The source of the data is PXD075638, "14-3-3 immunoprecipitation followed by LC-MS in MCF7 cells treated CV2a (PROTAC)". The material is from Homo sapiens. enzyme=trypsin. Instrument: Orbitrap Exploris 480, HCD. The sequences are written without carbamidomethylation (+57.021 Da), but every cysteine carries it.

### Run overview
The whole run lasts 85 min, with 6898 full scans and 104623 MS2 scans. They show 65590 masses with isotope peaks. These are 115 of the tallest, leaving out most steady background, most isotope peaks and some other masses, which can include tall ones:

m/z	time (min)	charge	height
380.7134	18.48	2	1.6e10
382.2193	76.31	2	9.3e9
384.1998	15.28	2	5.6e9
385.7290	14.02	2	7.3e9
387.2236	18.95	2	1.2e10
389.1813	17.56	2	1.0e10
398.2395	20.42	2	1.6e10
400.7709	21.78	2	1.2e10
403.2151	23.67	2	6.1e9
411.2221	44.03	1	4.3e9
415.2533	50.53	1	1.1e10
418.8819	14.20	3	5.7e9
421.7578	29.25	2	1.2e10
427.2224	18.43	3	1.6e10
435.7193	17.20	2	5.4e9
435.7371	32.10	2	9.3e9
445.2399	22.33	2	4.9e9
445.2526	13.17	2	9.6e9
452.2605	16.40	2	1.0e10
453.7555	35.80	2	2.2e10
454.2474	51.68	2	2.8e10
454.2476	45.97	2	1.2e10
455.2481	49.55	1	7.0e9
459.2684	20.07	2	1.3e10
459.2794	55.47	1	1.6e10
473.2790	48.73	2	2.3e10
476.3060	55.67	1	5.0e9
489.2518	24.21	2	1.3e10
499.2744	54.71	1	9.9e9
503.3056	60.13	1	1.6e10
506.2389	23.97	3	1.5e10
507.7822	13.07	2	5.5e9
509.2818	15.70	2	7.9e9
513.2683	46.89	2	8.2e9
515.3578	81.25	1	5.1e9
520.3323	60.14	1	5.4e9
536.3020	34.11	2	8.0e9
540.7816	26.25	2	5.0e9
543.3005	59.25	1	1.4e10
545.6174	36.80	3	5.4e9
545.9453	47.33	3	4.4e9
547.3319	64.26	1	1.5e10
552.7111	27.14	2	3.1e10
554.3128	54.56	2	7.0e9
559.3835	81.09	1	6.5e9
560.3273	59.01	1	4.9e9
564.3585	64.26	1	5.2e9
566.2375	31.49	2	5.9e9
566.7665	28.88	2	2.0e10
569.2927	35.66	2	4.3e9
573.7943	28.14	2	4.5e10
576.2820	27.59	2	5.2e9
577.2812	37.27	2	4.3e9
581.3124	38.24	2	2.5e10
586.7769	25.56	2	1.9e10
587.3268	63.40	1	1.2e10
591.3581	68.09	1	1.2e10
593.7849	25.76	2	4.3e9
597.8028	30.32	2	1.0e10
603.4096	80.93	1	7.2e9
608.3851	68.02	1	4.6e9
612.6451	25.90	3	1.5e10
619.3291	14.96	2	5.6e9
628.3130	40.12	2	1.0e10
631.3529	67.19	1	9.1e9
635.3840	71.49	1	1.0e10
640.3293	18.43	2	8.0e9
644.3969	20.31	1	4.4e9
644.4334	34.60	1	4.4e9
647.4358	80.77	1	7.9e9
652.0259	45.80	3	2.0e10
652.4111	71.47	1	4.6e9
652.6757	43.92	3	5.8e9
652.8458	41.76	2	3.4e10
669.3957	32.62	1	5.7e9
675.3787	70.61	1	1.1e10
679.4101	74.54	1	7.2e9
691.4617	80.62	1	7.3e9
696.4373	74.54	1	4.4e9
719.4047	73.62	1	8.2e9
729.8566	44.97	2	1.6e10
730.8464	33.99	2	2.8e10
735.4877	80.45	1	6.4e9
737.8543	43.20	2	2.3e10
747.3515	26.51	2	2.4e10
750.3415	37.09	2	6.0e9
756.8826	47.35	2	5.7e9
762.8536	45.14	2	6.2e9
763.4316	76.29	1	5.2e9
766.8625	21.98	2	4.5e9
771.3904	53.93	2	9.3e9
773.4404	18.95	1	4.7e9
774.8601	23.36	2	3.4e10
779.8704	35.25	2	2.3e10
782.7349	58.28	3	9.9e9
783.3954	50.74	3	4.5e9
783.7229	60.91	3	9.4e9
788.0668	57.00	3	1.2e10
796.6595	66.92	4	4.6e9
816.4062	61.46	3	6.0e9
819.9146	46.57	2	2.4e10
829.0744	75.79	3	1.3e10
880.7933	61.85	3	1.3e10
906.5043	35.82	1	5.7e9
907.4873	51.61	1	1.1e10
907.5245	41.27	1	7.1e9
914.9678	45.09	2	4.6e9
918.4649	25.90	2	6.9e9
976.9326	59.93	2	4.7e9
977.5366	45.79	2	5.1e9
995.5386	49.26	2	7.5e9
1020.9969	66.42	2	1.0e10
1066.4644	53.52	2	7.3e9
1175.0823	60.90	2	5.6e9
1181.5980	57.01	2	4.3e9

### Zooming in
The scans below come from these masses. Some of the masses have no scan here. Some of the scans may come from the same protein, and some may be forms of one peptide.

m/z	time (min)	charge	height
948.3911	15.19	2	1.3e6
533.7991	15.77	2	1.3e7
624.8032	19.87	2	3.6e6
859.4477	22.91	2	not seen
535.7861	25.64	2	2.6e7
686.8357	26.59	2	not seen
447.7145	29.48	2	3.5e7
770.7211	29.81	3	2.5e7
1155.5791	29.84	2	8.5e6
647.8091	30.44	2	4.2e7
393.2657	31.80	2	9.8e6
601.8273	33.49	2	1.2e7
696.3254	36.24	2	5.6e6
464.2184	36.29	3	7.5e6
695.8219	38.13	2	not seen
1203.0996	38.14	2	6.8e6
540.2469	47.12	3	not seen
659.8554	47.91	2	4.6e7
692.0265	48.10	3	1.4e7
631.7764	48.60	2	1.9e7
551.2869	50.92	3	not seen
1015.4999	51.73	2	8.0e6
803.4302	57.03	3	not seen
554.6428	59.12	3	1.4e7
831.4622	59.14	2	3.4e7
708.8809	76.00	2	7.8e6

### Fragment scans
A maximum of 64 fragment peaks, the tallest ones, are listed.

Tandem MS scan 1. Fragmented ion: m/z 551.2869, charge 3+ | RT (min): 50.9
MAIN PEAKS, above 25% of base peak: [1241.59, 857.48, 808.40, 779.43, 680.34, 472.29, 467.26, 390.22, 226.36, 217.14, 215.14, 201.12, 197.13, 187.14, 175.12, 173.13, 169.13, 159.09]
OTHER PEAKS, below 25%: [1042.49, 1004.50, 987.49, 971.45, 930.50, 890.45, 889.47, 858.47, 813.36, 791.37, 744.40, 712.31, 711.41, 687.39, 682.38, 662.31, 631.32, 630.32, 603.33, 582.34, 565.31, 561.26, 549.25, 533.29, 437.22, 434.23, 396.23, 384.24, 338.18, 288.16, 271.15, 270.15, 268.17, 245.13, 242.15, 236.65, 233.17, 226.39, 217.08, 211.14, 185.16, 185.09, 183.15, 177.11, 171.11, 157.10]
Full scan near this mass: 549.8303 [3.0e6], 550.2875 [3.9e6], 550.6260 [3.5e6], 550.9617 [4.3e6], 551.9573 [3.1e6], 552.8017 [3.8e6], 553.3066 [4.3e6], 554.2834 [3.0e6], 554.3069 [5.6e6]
What each peak is: 175.12 -> y1, 187.14 -> a2, 197.13 -> b2-H2O, 215.14 -> b2, 268.17 -> internal-PVA, 338.18 -> y2, 396.23 -> internal-PVAQ, 467.26 -> internal-PVAQA, 565.31 -> y4, 630.32 -> internal-PVAQAY, 680.34 -> y5, 791.37 -> y6-NH3, 808.40 -> y6, 971.45 -> y7, 1042.49 -> y8, 1241.59 -> y10
Proposed sequence: TLPVAQAYQDNLYR
Probability correct: 99%
From: Protein TANC2 (TANC2, Q9HCD6)

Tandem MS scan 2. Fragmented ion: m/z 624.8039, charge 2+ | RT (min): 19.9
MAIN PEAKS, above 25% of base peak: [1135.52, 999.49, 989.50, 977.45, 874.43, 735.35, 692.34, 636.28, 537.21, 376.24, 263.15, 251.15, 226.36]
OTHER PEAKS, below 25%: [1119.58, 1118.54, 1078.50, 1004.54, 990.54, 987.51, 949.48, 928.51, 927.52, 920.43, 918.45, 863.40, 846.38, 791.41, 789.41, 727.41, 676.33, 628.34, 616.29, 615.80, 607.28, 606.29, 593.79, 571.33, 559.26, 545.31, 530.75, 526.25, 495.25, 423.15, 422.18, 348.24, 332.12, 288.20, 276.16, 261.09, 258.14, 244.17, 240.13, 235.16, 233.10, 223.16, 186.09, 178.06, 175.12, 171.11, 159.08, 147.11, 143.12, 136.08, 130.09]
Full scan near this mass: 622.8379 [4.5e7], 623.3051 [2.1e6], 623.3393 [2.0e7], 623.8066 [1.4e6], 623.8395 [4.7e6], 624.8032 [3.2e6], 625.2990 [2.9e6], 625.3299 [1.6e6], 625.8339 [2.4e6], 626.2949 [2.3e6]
What each peak is: 143.12 -> a2, 171.11 -> b2, 175.12 -> y1, 244.17 -> a3, 422.18 -> y3, 530.75 -> y10-H2O++, 537.21 -> y4, 559.26 -> y11-H2O++, 615.80 -> precursor-H2O++, 616.29 -> precursor-NH3++, 636.28 -> y5, 735.35 -> y6, 846.38 -> y7-NH3, 863.40 -> y7, 920.43 -> y8, 977.45 -> y9, 1078.50 -> y10, 1135.52 -> y11
Proposed sequence: IGTGGQVVDCSR
Probability correct: 99%
From: E3 ubiquitin-protein ligase SMURF2 (SMURF2, Q9HAU4)

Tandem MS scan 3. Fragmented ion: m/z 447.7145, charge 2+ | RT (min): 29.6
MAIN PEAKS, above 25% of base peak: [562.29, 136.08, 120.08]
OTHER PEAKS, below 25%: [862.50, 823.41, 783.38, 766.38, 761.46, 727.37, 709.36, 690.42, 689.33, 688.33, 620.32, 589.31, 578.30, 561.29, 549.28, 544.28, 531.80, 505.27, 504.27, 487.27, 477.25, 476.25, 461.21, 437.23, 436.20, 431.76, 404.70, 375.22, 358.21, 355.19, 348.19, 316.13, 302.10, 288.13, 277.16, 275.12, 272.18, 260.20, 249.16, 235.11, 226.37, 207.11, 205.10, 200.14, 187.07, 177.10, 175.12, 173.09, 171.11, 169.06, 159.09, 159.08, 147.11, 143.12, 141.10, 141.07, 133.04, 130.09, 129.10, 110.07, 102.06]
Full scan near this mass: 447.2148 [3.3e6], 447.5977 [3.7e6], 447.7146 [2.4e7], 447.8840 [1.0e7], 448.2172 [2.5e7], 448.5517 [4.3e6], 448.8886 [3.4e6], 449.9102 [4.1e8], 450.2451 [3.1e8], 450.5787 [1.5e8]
What each peak is: 102.06 -> a1, 120.08 -> immonium F, 129.10 -> y1-H2O, 130.09 -> y1-NH3, 147.11 -> y1, 159.08 -> a2, 169.06 -> b2-H2O, 187.07 -> b2, 260.20 -> y2, 302.10 -> internal-GED, 316.13 -> b3-H2O, 375.22 -> y3, 504.27 -> y4, 561.29 -> y5
Proposed sequence: EGFGEDLK
Probability correct: 99%
From: Protein TANC2 (TANC2, Q9HCD6)

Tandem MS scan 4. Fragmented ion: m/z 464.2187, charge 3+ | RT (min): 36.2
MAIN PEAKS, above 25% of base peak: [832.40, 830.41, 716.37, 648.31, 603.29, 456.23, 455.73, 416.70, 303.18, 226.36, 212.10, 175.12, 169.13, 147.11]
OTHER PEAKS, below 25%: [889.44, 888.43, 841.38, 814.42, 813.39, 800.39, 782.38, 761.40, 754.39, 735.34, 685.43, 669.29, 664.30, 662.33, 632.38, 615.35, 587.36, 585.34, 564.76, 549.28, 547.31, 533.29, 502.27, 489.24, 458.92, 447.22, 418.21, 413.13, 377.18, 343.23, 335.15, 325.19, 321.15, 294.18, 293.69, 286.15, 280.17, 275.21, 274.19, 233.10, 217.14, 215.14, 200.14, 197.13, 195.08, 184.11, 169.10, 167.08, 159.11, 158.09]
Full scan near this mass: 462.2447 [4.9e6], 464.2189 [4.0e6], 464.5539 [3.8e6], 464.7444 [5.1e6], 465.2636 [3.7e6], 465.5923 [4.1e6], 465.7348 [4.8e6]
What each peak is: 147.11 -> y1, 217.14 -> a2, 275.21 -> y2, 564.76 -> y9-H2O++, 585.34 -> y4, 716.37 -> y5, 813.39 -> y6-H2O, 888.43 -> y7
Proposed sequence: LMEEGDMFYKK
Probability correct: 90%
From: Protein TANC2 (TANC2, Q9HCD6)

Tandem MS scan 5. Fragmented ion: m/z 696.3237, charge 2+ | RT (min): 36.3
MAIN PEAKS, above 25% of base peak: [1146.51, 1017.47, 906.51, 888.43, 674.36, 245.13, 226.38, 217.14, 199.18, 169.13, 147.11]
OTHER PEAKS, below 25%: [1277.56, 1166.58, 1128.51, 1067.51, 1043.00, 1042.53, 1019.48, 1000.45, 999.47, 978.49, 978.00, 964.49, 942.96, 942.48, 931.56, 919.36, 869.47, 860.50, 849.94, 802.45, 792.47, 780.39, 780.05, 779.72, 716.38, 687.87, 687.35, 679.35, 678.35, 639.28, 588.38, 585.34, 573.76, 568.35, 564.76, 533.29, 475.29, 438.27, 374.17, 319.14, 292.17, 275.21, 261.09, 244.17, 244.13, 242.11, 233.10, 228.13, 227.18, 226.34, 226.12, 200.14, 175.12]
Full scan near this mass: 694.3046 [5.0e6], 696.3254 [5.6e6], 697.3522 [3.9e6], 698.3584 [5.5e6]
What each peak is: 147.11 -> y1, 217.14 -> a2, 245.13 -> b2, 275.21 -> y2, 374.17 -> b3, 438.27 -> y3, 564.76 -> y9-H2O++, 573.76 -> y9++, 585.34 -> y4, 639.28 -> y10++, 716.38 -> y5, 888.43 -> y7, 999.47 -> y8-H2O, 1000.45 -> y8-NH3, 1017.47 -> y8, 1128.51 -> y9-H2O, 1146.51 -> y9, 1277.56 -> y10
Proposed sequence: LMEEGDMFYKK via the M+1 peak
Probability correct: 99%
From: Protein TANC2 (TANC2, Q9HCD6)

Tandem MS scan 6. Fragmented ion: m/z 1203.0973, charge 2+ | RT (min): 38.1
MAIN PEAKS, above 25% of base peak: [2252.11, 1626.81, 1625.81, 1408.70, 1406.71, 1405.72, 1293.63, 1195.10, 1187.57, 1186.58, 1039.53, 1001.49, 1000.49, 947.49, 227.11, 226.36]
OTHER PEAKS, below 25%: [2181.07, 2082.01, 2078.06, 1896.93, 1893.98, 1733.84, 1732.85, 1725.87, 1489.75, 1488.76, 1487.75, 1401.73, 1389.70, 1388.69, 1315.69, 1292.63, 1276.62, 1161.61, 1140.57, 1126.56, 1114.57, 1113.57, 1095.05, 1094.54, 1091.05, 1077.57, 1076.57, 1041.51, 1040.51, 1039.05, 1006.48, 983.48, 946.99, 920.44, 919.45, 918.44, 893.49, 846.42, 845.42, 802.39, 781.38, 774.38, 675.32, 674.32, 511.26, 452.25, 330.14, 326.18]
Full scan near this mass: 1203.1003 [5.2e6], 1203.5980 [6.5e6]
What each peak is: 227.11 -> y2, 326.18 -> y3, 330.14 -> b3, 452.25 -> internal-PSPAV, 511.26 -> y5, 674.32 -> y6, 781.38 -> b8, 802.39 -> y8, 918.44 -> b9, 919.45 -> b9 M+1, 1000.49 -> y10, 1040.51 -> b21++, 1113.57 -> y11, 1292.63 -> b13, 1388.69 -> b14-NH3, 1389.70 -> b14-NH3 M+1, 1405.72 -> b14, 1487.75 -> y15
Proposed sequence: SNQPSPAVHSSTVIPTGAYGQVAH
Probability correct: 90%
From: Protein TANC2 (TANC2, Q9HCD6)

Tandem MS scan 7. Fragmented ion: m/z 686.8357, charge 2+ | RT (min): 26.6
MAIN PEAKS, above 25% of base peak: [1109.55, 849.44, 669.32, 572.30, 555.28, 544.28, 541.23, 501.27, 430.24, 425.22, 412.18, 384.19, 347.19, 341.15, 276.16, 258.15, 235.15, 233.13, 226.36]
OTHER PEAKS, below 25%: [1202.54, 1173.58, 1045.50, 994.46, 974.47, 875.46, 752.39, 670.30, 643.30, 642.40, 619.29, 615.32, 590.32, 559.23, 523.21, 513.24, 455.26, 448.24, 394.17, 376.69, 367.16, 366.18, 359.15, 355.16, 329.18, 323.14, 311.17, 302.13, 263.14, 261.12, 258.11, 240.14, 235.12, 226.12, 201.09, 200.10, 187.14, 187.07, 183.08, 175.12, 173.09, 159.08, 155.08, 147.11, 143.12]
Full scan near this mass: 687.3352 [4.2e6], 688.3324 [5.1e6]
What each peak is: 175.12 -> y1, 183.08 -> b2-NH3, 200.10 -> b2, 619.29 -> y4, 974.47 -> y7, 994.46 -> b9-H2O, 1045.50 -> y8, 1173.58 -> y9
Proposed sequence: AQQAQQVEEWR
Probability correct: 90%
From: Protein Atg16l2 (ATG16L2, Q8NAA4)

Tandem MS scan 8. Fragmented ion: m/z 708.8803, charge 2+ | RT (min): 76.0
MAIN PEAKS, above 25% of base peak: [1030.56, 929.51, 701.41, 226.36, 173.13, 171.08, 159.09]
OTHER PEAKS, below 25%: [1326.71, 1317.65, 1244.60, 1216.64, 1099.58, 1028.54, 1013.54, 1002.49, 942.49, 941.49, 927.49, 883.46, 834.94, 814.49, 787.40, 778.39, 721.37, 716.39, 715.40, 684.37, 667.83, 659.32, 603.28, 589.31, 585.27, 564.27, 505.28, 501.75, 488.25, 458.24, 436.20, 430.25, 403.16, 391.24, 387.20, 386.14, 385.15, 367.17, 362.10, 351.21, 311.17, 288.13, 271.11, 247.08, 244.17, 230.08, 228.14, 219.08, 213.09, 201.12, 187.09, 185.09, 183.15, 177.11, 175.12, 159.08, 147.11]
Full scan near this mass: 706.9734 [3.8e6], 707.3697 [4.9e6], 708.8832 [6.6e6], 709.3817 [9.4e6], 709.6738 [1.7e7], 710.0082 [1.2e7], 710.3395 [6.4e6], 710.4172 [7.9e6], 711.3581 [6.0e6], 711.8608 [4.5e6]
What each peak is: 147.11 -> y1, 159.09 -> immonium W, 173.13 -> a2, 201.12 -> b2, 244.17 -> y2, 288.13 -> internal-WT, 311.17 -> internal-PVN, 351.21 -> y6++, 385.15 -> internal-WTD-H2O, 387.20 -> b3, 391.24 -> y3, 403.16 -> internal-WTD, 458.24 -> internal-PVNF, 488.25 -> b4, 505.28 -> y4, 585.27 -> b5-H2O, 603.28 -> b5, 684.37 -> y6-NH3, 701.41 -> y6, 814.49 -> y7, 929.51 -> y8, 1013.54 -> y9-NH3, 1030.56 -> y9, 1216.64 -> y10
Proposed sequence: SLWTDIPVNFPK
Probability correct: 99%
From: Galactocerebrosidase (GALC, P54803)

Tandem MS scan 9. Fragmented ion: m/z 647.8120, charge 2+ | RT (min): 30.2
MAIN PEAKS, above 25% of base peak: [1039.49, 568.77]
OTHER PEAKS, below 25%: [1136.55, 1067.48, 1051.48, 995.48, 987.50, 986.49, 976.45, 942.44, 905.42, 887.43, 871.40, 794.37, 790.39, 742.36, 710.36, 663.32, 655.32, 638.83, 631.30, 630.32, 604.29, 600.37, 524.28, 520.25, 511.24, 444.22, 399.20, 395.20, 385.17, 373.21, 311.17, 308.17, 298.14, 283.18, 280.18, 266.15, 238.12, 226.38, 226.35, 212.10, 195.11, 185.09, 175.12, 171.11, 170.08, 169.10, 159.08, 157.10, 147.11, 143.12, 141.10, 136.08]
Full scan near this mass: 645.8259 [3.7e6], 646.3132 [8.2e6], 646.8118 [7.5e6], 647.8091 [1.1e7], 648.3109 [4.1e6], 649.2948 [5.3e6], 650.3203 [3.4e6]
What each peak is: 136.08 -> immonium Y, 141.10 -> internal-PA-CO, 157.10 -> internal-SP-CO, 159.08 -> b2, 169.10 -> internal-PA, 175.12 -> y1, 185.09 -> internal-SP, 195.11 -> internal-PP, 238.12 -> b3-H2O, 266.15 -> internal-PPA, 298.14 -> internal-PAE, 385.17 -> internal-PAES, 395.20 -> internal-PPAE, 511.24 -> y9-H2O++, 520.25 -> y9++, 524.28 -> y4, 568.77 -> y10++, 655.32 -> y5, 742.36 -> y6, 871.40 -> y7, 942.44 -> y8, 1039.49 -> y9, 1136.55 -> y10
Proposed sequence: ASPPAESMSVYR
Probability correct: 99%
From: Protein TANC2 (TANC2, Q9HCD6)

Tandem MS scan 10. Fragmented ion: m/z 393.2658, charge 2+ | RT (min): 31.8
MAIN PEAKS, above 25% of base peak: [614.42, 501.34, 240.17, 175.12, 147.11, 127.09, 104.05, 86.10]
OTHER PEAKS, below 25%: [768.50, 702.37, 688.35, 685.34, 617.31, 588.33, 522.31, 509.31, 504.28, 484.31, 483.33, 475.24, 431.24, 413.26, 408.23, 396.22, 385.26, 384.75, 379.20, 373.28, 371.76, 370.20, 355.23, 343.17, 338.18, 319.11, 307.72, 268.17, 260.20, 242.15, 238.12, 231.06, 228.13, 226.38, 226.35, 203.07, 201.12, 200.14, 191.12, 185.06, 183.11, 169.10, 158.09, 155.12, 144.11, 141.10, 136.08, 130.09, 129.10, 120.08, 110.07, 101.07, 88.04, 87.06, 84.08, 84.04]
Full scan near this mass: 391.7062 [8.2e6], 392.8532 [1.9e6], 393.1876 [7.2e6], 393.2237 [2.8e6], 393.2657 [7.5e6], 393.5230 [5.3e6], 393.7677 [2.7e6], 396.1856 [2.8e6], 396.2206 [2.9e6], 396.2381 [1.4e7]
What each peak is: 84.08 -> immonium K-NH3, 86.10 -> immonium L/I, 87.06 -> a1, 129.10 -> y1-H2O, 130.09 -> y1-NH3, 147.11 -> y1, 200.14 -> a2, 228.13 -> b2, 260.20 -> y2, 373.28 -> y3, 384.75 -> precursor-NH3++, 396.22 -> b4-NH3, 509.31 -> b5-NH3
Proposed sequence: NIKGLLK
Probability correct: 55%
Next best: another sequence or form [45%]

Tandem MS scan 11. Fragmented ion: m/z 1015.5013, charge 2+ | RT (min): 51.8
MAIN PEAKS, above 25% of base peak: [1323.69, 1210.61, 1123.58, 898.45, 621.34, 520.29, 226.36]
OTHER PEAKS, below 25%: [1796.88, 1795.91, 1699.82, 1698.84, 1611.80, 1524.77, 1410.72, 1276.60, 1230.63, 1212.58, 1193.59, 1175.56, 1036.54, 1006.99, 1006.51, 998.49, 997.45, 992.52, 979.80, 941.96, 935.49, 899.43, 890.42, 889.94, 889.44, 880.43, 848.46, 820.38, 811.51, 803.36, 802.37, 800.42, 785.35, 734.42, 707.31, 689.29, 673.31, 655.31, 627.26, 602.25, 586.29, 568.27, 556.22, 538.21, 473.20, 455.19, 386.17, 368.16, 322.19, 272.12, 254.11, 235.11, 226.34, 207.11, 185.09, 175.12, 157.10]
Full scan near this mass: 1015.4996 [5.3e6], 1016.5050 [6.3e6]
What each peak is: 157.10 -> internal-SP-CO, 175.12 -> y1, 185.09 -> internal-SP, 207.11 -> a2, 235.11 -> b2, 254.11 -> internal-SPS-H2O, 272.12 -> internal-SPS, 322.19 -> y2, 386.17 -> internal-PSSN, 473.20 -> internal-PSSNS, 520.29 -> y4, 586.29 -> internal-PSSNSI, 602.25 -> b6-H2O, 621.34 -> y5, 689.29 -> b7-H2O, 707.31 -> b7, 734.42 -> y6, 802.37 -> b8-H2O, 803.36 -> b8-NH3, 820.38 -> b8, 848.46 -> y7, 889.44 -> y17-H2O++, 889.94 -> y17-NH3++, 898.45 -> y17++, 935.49 -> y8, 941.96 -> y18++, 1036.54 -> y9, 1123.58 -> y10, 1193.59 -> y11-NH3, 1210.61 -> y11, 1323.69 -> y12, 1410.72 -> y13, 1524.77 -> y14, 1611.80 -> y15, 1698.84 -> y16
Proposed sequence: FSPSSNSISSTSNLTPTFR
Probability correct: 99%
From: Protein TANC2 (TANC2, Q9HCD6)

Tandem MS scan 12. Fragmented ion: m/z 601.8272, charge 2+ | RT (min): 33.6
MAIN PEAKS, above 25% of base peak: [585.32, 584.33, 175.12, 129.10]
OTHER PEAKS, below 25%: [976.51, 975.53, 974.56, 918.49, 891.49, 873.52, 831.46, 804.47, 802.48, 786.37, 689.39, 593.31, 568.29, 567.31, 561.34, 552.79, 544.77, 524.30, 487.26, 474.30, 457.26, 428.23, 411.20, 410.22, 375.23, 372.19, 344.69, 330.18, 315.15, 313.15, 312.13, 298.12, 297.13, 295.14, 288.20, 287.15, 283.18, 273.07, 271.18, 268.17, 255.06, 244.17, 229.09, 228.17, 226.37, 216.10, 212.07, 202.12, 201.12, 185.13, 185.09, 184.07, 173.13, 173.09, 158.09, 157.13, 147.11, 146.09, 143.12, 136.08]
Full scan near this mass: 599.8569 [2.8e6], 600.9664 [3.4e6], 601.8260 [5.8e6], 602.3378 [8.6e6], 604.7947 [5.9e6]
What each peak is: 158.09 -> y1-NH3, 175.12 -> y1, 212.07 -> b2-NH3, 229.09 -> b2, 271.18 -> y2-NH3, 288.20 -> y2, 312.13 -> b3-H2O, 375.23 -> y3, 561.34 -> y5, 689.39 -> y6, 802.48 -> y7, 873.52 -> y8, 974.56 -> y9
Proposed sequence: NNTALQSVSLR
Probability correct: 99%
From: Rho guanine nucleotide exchange factor 2 (ARHGEF2, Q92974)

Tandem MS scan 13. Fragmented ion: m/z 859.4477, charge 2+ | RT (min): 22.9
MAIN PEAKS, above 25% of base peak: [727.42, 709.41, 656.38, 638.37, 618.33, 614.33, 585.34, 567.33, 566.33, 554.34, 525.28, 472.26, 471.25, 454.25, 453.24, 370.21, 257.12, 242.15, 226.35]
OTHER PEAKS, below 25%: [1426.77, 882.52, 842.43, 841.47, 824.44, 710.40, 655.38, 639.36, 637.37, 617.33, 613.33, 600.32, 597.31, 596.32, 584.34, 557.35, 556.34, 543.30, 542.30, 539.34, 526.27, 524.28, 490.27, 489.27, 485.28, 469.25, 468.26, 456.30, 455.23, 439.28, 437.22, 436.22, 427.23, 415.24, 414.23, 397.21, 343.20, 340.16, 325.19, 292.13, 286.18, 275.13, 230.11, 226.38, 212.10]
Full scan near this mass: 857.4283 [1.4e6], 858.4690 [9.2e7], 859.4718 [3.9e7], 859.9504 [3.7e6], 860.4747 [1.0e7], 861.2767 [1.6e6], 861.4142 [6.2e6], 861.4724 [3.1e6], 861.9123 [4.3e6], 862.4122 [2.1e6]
What each peak is: 292.13 -> b2, 439.28 -> y4-H2O, 554.34 -> y5, 882.52 -> y8, 1426.77 -> y13
Proposed sequence: YQQETSVSQLPGRPK
Probability correct: 90%
From: Protein TANC2 (TANC2, Q9HCD6)

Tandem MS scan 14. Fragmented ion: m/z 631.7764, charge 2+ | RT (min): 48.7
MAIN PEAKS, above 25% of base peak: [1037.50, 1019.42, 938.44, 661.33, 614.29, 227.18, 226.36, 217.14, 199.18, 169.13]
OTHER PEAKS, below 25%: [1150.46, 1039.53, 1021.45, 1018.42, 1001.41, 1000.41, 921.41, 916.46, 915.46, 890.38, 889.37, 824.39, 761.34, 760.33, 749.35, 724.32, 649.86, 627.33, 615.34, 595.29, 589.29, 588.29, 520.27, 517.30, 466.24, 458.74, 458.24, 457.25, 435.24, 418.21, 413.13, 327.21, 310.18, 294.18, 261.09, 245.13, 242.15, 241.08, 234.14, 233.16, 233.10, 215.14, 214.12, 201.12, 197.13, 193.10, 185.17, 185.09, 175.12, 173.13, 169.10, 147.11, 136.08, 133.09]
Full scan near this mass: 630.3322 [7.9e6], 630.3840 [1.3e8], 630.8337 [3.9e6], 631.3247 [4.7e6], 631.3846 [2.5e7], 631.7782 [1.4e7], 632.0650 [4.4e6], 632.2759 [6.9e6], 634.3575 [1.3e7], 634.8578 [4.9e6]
Relative to scan 4, this peptide measures about 128.10 Da lighter. Recurring here: that scan's y1. Shifted by that mass: that scan's y4 to 457.25 (y3 here), y5 to 588.29 (y4 here), y7 to 760.33 (y6 here).
What each peak is: 136.08 -> immonium Y, 147.11 -> y1, 217.14 -> a2, 245.13 -> b2, 310.18 -> y2, 457.25 -> y3, 588.29 -> y4, 760.33 -> y6, 889.37 -> y7, 1000.41 -> y8-H2O, 1018.42 -> y8
Proposed sequence: LMEEGDMFYK
Probability correct: 99%
From: Protein TANC2 (TANC2, Q9HCD6)

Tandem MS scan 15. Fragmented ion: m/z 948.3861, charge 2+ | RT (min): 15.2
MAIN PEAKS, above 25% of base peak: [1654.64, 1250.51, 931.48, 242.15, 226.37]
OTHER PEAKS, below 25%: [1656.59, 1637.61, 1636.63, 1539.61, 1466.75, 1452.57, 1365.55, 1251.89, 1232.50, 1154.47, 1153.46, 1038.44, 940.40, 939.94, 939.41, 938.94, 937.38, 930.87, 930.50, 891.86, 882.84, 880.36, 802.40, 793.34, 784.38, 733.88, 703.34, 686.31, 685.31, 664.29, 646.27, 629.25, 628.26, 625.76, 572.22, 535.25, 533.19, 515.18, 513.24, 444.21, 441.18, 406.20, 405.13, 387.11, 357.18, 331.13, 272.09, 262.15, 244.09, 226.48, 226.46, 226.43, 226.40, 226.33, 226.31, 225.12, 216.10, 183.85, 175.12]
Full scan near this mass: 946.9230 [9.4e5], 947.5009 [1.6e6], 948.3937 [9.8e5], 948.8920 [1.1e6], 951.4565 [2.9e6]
What each peak is: 175.12 -> y1, 216.10 -> internal-QD-CO, 225.12 -> b2-NH3, 242.15 -> b2, 244.09 -> internal-QD, 262.15 -> y2, 331.13 -> internal-QDS, 357.18 -> b3, 405.13 -> internal-DSSD, 406.20 -> y4, 444.21 -> b4, 513.24 -> b5-H2O, 535.25 -> y5, 625.76 -> y12++, 628.26 -> b6-H2O, 629.25 -> b6-NH3, 646.27 -> b6, 664.29 -> y6, 793.34 -> y7, 880.36 -> y8, 882.84 -> y17-H2O++, 891.86 -> y17++, 937.38 -> y9, 1038.44 -> y10, 1153.46 -> y11, 1232.50 -> b12, 1250.51 -> y12, 1365.55 -> y13, 1452.57 -> y14, 1539.61 -> y15, 1636.63 -> y16-H2O, 1637.61 -> y16-NH3, 1654.64 -> y16
Proposed sequence: LQDSSDPDTGSEEEGSSR
Probability correct: 90%
From: Rho guanine nucleotide exchange factor 2 (ARHGEF2, Q92974)

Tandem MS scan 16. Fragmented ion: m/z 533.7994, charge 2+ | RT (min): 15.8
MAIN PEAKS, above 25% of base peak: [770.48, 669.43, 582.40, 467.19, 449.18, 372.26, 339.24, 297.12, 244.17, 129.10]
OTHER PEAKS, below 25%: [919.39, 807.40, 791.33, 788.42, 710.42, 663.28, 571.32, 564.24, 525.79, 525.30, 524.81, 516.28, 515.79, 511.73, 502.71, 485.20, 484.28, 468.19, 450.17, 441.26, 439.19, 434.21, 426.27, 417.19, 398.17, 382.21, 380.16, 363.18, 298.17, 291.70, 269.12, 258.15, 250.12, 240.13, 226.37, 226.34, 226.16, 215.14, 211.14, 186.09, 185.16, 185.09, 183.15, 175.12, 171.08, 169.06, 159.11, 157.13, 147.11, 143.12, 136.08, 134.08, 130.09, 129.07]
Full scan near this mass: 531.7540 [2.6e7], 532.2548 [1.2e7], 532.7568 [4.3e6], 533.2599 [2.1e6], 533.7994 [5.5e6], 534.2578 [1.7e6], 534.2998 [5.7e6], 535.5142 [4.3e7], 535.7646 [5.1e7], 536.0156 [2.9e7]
What each peak is: 129.10 -> y1-H2O, 130.09 -> y1-NH3, 147.11 -> y1, 169.06 -> b2, 183.15 -> internal-PI-CO, 185.09 -> internal-SP, 186.09 -> internal-GQ, 211.14 -> internal-PI, 226.16 -> y2-H2O, 244.17 -> y2, 269.12 -> a3, 291.70 -> y5++, 297.12 -> b3, 298.17 -> internal-SPI, 339.24 -> internal-PIK, 372.26 -> y3, 380.16 -> b4-H2O, 398.17 -> b4, 426.27 -> internal-SPIK, 467.19 -> b5-H2O, 485.20 -> b5, 564.24 -> b6-H2O, 582.40 -> y5, 669.43 -> y6, 770.48 -> y7
Proposed sequence: (-17.03)-QGQTSPIKPK
Probability correct: 99%
From: Protein TANC2 (TANC2, Q9HCD6)

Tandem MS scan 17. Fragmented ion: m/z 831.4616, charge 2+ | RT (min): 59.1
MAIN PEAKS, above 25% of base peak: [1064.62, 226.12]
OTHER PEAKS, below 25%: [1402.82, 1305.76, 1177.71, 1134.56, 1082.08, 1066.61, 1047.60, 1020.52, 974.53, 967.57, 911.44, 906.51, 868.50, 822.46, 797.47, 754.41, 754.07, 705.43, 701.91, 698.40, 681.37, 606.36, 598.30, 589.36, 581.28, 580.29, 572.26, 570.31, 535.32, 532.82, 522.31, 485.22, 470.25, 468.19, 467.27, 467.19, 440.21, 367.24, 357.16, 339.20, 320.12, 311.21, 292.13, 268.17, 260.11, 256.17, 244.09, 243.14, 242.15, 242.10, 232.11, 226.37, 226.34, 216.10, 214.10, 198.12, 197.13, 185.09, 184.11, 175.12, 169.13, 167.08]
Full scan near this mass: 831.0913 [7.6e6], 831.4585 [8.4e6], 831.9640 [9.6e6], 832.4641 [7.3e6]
What each peak is: 169.13 -> internal-PV-CO, 175.12 -> y1, 197.13 -> internal-PV, 198.12 -> internal-PQ-CO, 226.12 -> internal-PQ, 232.11 -> a2, 242.10 -> b2-H2O, 242.15 -> internal-QL, 260.11 -> b2, 268.17 -> internal-PVA, 339.20 -> internal-PQL, 357.16 -> b3, 367.24 -> internal-PVAV, 468.19 -> b4-NH3, 485.22 -> b4, 532.82 -> y10++, 535.32 -> internal-PQLPV, 570.31 -> a5, 580.29 -> b5-H2O, 581.28 -> b5-NH3, 589.36 -> y11++, 598.30 -> b5, 606.36 -> internal-PQLPVA, 681.37 -> y6-NH3, 698.40 -> y6, 701.91 -> y13++, 797.47 -> y7, 822.46 -> precursor-H2O++, 868.50 -> y8, 967.57 -> y9, 1047.60 -> y10-NH3, 1064.62 -> y10, 1177.71 -> y11, 1305.76 -> y12, 1402.82 -> y13
Proposed sequence: QMPQLPVAVPQQGLR
Probability correct: 99%
From: Protein TANC2 (TANC2, Q9HCD6)

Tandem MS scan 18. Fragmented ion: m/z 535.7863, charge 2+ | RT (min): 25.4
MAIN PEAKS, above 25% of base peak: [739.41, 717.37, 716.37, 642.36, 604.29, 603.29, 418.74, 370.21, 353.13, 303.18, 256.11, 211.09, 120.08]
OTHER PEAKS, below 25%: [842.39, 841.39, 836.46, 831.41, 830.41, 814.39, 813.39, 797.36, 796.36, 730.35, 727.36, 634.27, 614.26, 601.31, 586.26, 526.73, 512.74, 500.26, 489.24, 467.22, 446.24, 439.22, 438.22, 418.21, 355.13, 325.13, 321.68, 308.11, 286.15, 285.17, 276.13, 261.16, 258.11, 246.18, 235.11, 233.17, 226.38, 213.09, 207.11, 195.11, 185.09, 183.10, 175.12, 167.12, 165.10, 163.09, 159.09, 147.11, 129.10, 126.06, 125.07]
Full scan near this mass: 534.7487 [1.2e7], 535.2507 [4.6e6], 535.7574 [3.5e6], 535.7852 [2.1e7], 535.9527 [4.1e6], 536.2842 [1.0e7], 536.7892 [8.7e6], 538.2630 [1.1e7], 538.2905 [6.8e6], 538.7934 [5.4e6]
What each peak is: 120.08 -> immonium F, 129.10 -> y1-H2O, 147.11 -> y1, 207.11 -> a2, 235.11 -> b2, 321.68 -> y7++, 370.21 -> y8++, 418.74 -> y9++, 446.24 -> y5, 642.36 -> y7, 739.41 -> y8, 836.46 -> y9
Proposed sequence: FSPPPVGGQGK
Probability correct: 98%
From: Protein TANC2 (TANC2, Q9HCD6)

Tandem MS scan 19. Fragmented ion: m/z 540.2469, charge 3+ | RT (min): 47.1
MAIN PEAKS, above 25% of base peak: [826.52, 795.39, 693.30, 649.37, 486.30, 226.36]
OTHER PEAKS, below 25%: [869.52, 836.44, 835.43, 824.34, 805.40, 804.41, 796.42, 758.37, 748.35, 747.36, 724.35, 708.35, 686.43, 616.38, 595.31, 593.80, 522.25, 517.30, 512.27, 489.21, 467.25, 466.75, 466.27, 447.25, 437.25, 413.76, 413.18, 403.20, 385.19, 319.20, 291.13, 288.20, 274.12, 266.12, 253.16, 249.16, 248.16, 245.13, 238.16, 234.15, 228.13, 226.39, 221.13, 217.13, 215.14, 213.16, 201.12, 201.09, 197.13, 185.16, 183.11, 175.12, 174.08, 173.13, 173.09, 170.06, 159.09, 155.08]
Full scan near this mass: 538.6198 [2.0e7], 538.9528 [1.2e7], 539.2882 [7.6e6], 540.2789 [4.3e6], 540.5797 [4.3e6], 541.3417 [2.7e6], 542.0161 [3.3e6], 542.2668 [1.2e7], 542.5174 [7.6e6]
What each peak is: 248.16 -> y2, 319.20 -> y3, 466.27 -> y4, 489.21 -> b4, 595.31 -> y5, 693.30 -> b6, 724.35 -> y6, 795.39 -> y7, 824.34 -> b7
Proposed sequence: KMNDFGMAEEFATK
Probability correct: 99%
From: Protein TANC2 (TANC2, Q9HCD6)

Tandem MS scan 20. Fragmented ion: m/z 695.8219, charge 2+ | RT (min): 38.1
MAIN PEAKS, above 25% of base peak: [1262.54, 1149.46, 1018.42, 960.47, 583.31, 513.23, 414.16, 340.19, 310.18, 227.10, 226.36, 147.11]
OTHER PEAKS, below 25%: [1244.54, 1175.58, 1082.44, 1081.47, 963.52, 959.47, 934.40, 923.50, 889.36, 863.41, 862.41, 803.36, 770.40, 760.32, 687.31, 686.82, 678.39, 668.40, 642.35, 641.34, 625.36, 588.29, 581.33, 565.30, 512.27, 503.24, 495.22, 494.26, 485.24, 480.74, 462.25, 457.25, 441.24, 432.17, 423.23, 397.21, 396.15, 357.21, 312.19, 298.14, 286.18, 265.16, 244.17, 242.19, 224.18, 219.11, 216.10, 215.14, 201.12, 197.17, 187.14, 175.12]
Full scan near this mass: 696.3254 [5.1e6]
Relative to scan 14, the neutral mass is about 128.09 Da heavier. Shared peaks include that scan's y1, y2, y3, y4 and y8.
What each peak is: 147.11 -> y1, 224.18 -> b2-H2O, 242.19 -> b2, 310.18 -> y2, 457.25 -> y3, 588.29 -> y4, 686.82 -> precursor-H2O++, 687.31 -> precursor-NH3++, 803.36 -> b7, 934.40 -> b8, 1018.42 -> y8, 1081.47 -> b9, 1149.46 -> y9, 1244.54 -> b10, 1262.54 -> y10
Proposed sequence: KLMEEGDMFYK
Probability correct: 99%
From: Protein TANC2 (TANC2, Q9HCD6)

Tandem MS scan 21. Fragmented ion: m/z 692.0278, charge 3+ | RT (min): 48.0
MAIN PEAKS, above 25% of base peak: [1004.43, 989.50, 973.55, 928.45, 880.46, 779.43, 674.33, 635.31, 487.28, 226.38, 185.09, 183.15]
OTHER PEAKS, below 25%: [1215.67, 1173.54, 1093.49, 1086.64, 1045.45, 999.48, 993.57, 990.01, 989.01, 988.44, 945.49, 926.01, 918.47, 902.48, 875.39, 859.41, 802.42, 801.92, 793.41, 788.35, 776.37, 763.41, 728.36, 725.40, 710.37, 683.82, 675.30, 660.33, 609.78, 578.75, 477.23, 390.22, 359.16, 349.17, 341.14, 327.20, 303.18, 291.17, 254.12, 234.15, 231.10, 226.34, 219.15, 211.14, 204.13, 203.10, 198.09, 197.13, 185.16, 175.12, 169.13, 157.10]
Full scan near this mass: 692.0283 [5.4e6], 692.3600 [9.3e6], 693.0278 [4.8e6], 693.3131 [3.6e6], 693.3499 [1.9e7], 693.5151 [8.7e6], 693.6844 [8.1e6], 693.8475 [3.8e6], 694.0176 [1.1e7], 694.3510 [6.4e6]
What each peak is: 157.10 -> a2, 175.12 -> y1, 185.09 -> b2, 254.12 -> b3-H2O, 341.14 -> b4-H2O, 359.16 -> b4, 487.28 -> y8++, 635.31 -> y5, 728.36 -> b7, 763.41 -> y6, 793.41 -> y13-NH3++, 801.92 -> y13++, 802.42 -> y13++ M+1, 945.49 -> y16++, 973.55 -> y8, 988.44 -> b9, 989.01 -> y17++, 1086.64 -> y9, 1215.67 -> y10
Proposed sequence: PSSSIQQMEIPLKPAYER
Probability correct: 99%
From: Protein TANC2 (TANC2, Q9HCD6)

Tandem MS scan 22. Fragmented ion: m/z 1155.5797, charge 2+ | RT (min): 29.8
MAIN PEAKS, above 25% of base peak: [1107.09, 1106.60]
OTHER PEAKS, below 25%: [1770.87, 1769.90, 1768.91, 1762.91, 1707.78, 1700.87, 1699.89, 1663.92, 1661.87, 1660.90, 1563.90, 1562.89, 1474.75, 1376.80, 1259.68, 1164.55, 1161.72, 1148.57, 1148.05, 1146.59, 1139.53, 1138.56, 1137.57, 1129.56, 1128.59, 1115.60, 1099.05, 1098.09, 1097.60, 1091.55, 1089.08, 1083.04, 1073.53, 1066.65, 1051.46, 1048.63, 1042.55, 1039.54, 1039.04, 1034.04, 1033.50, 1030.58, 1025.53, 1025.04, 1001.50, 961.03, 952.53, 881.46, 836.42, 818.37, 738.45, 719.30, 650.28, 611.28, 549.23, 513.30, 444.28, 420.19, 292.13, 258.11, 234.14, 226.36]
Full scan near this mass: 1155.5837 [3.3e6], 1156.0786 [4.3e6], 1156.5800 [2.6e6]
What each peak is: 234.14 -> y2, 258.11 -> internal-QE, 292.13 -> b2, 420.19 -> b3, 444.28 -> y4, 513.30 -> y5-H3PO4, 549.23 -> b4, 611.28 -> y5, 650.28 -> b5, 719.30 -> b6-H2O, 738.45 -> y7-H3PO4, 818.37 -> b7-H2O, 836.42 -> y7, 881.46 -> y16++, 961.03 -> y18-H3PO4++, 1001.50 -> y18-NH3++, 1048.63 -> y10-H3PO4, 1051.46 -> b9, 1073.53 -> b19-H2O++, 1106.60 -> precursor-H3PO4++, 1107.09 -> precursor-H3PO4++ M+1, 1128.59 -> y10-H2O, 1146.59 -> y10, 1161.72 -> y11-H3PO4, 1164.55 -> b10, 1259.68 -> y11, 1376.80 -> y13-H3PO4, 1562.89 -> y15-H3PO4, 1563.90 -> y15-H3PO4 M+1, 1660.90 -> y15, 1699.89 -> b15, 1768.91 -> b16-H3PO4
Proposed sequence: YQQETSVSQLPGRPKS(+79.97)PLSK
Probability correct: 99%
From: Protein TANC2 (TANC2, Q9HCD6)

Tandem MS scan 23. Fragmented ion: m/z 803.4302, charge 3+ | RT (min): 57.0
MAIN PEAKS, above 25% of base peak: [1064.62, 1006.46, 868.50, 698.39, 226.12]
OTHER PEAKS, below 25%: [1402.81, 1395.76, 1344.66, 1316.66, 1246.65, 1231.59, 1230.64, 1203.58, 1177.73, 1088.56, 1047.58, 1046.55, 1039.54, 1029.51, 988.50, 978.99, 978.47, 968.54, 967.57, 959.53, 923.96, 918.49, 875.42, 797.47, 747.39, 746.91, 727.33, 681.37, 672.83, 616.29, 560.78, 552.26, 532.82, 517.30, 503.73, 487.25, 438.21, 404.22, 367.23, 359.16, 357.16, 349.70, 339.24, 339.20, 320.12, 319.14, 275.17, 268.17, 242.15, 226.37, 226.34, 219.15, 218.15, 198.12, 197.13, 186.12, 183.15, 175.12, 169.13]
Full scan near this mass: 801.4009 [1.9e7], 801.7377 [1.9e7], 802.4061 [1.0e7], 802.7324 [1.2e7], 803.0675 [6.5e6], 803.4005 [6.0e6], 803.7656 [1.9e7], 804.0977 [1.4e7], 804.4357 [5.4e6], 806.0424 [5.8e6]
Relative to scan 17, the neutral mass is about 746.36 Da heavier. The peaks in common include that scan's y1, y6, y7, y8, y9, y10, y10++ and y13. Shifted by that mass: scan 17's b2 to 1006.46 (b8 here), b5 to 1344.66 (b11 here).
What each peak is: 169.13 -> internal-PV-CO, 175.12 -> y1, 197.13 -> internal-PV, 198.12 -> internal-PQ-CO, 226.12 -> internal-PQ, 242.15 -> internal-QL, 268.17 -> internal-PVA, 349.70 -> y6++, 357.16 -> internal-QMP, 367.23 -> internal-PVAV, 438.21 -> b7++, 487.25 -> b4, 503.73 -> b8++, 532.82 -> y10++, 552.26 -> b9++, 616.29 -> b10++, 672.83 -> b11++, 681.37 -> y6-NH3, 698.39 -> y6, 797.47 -> y7, 868.50 -> y8, 875.42 -> b7, 967.57 -> y9, 978.47 -> a8, 1006.46 -> b8, 1064.62 -> y10, 1316.66 -> a11, 1344.66 -> b11, 1402.81 -> y13
Proposed sequence: MAQRPYQMPQLPVAVPQQGLR
Probability correct: 99%
From: Protein TANC2 (TANC2, Q9HCD6)

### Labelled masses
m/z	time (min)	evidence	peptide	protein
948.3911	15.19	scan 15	LQDSSDPDTGSEEEGSSR	ARHGEF2
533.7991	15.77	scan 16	(-17.03)-QGQTSPIKPK	TANC2
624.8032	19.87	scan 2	IGTGGQVVDCSR	SMURF2
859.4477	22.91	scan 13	YQQETSVSQLPGRPK	TANC2
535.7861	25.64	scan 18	FSPPPVGGQGK	TANC2
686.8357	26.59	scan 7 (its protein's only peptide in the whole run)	AQQAQQVEEWR	ATG16L2 (rests on one peptide)
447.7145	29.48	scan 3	EGFGEDLK	TANC2
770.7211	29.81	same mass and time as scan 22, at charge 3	YQQETSVSQLPGRPKS(+79.97)PLSK	TANC2
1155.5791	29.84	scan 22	YQQETSVSQLPGRPKS(+79.97)PLSK	TANC2
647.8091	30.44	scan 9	ASPPAESMSVYR	TANC2
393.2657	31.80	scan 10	NIKGLLK (uncertain)	-
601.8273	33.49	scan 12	NNTALQSVSLR	ARHGEF2
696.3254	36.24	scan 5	LMEEGDMFYKK via the M+1 peak	TANC2
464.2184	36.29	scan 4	LMEEGDMFYKK	TANC2
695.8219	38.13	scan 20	KLMEEGDMFYK	TANC2
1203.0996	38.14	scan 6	SNQPSPAVHSSTVIPTGAYGQVAH	TANC2
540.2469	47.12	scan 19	KMNDFGMAEEFATK	TANC2
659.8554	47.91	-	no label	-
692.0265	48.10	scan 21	PSSSIQQMEIPLKPAYER	TANC2
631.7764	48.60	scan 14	LMEEGDMFYK	TANC2
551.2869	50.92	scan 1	TLPVAQAYQDNLYR	TANC2
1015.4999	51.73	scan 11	FSPSSNSISSTSNLTPTFR	TANC2
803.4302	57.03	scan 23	MAQRPYQMPQLPVAVPQQGLR	TANC2
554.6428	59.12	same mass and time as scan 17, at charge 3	QMPQLPVAVPQQGLR	TANC2
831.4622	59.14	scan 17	QMPQLPVAVPQQGLR	TANC2
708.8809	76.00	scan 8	SLWTDIPVNFPK	GALC

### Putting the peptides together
- Scans 1, 3, 4, 5, 6, 9, 11, 13, 14, 16, 17, 18, 19, 20, 21, 22 and 23: 16 peptides of Protein TANC2 (TANC2, Q9HCD6). These scans cover residues 1246-1257, 1277-1284, 1303-1316, 1516-1526, 1544-1555, 1564-1604, 1615-1638, 1782-1818, 1952-1965 and 1973-1982 of its 1990 residues.
- Scans 12 and 15: 2 peptides of Rho guanine nucleotide exchange factor 2 (ARHGEF2, Q92974). These scans cover residues 101-111 and 937-954 of its 986 residues.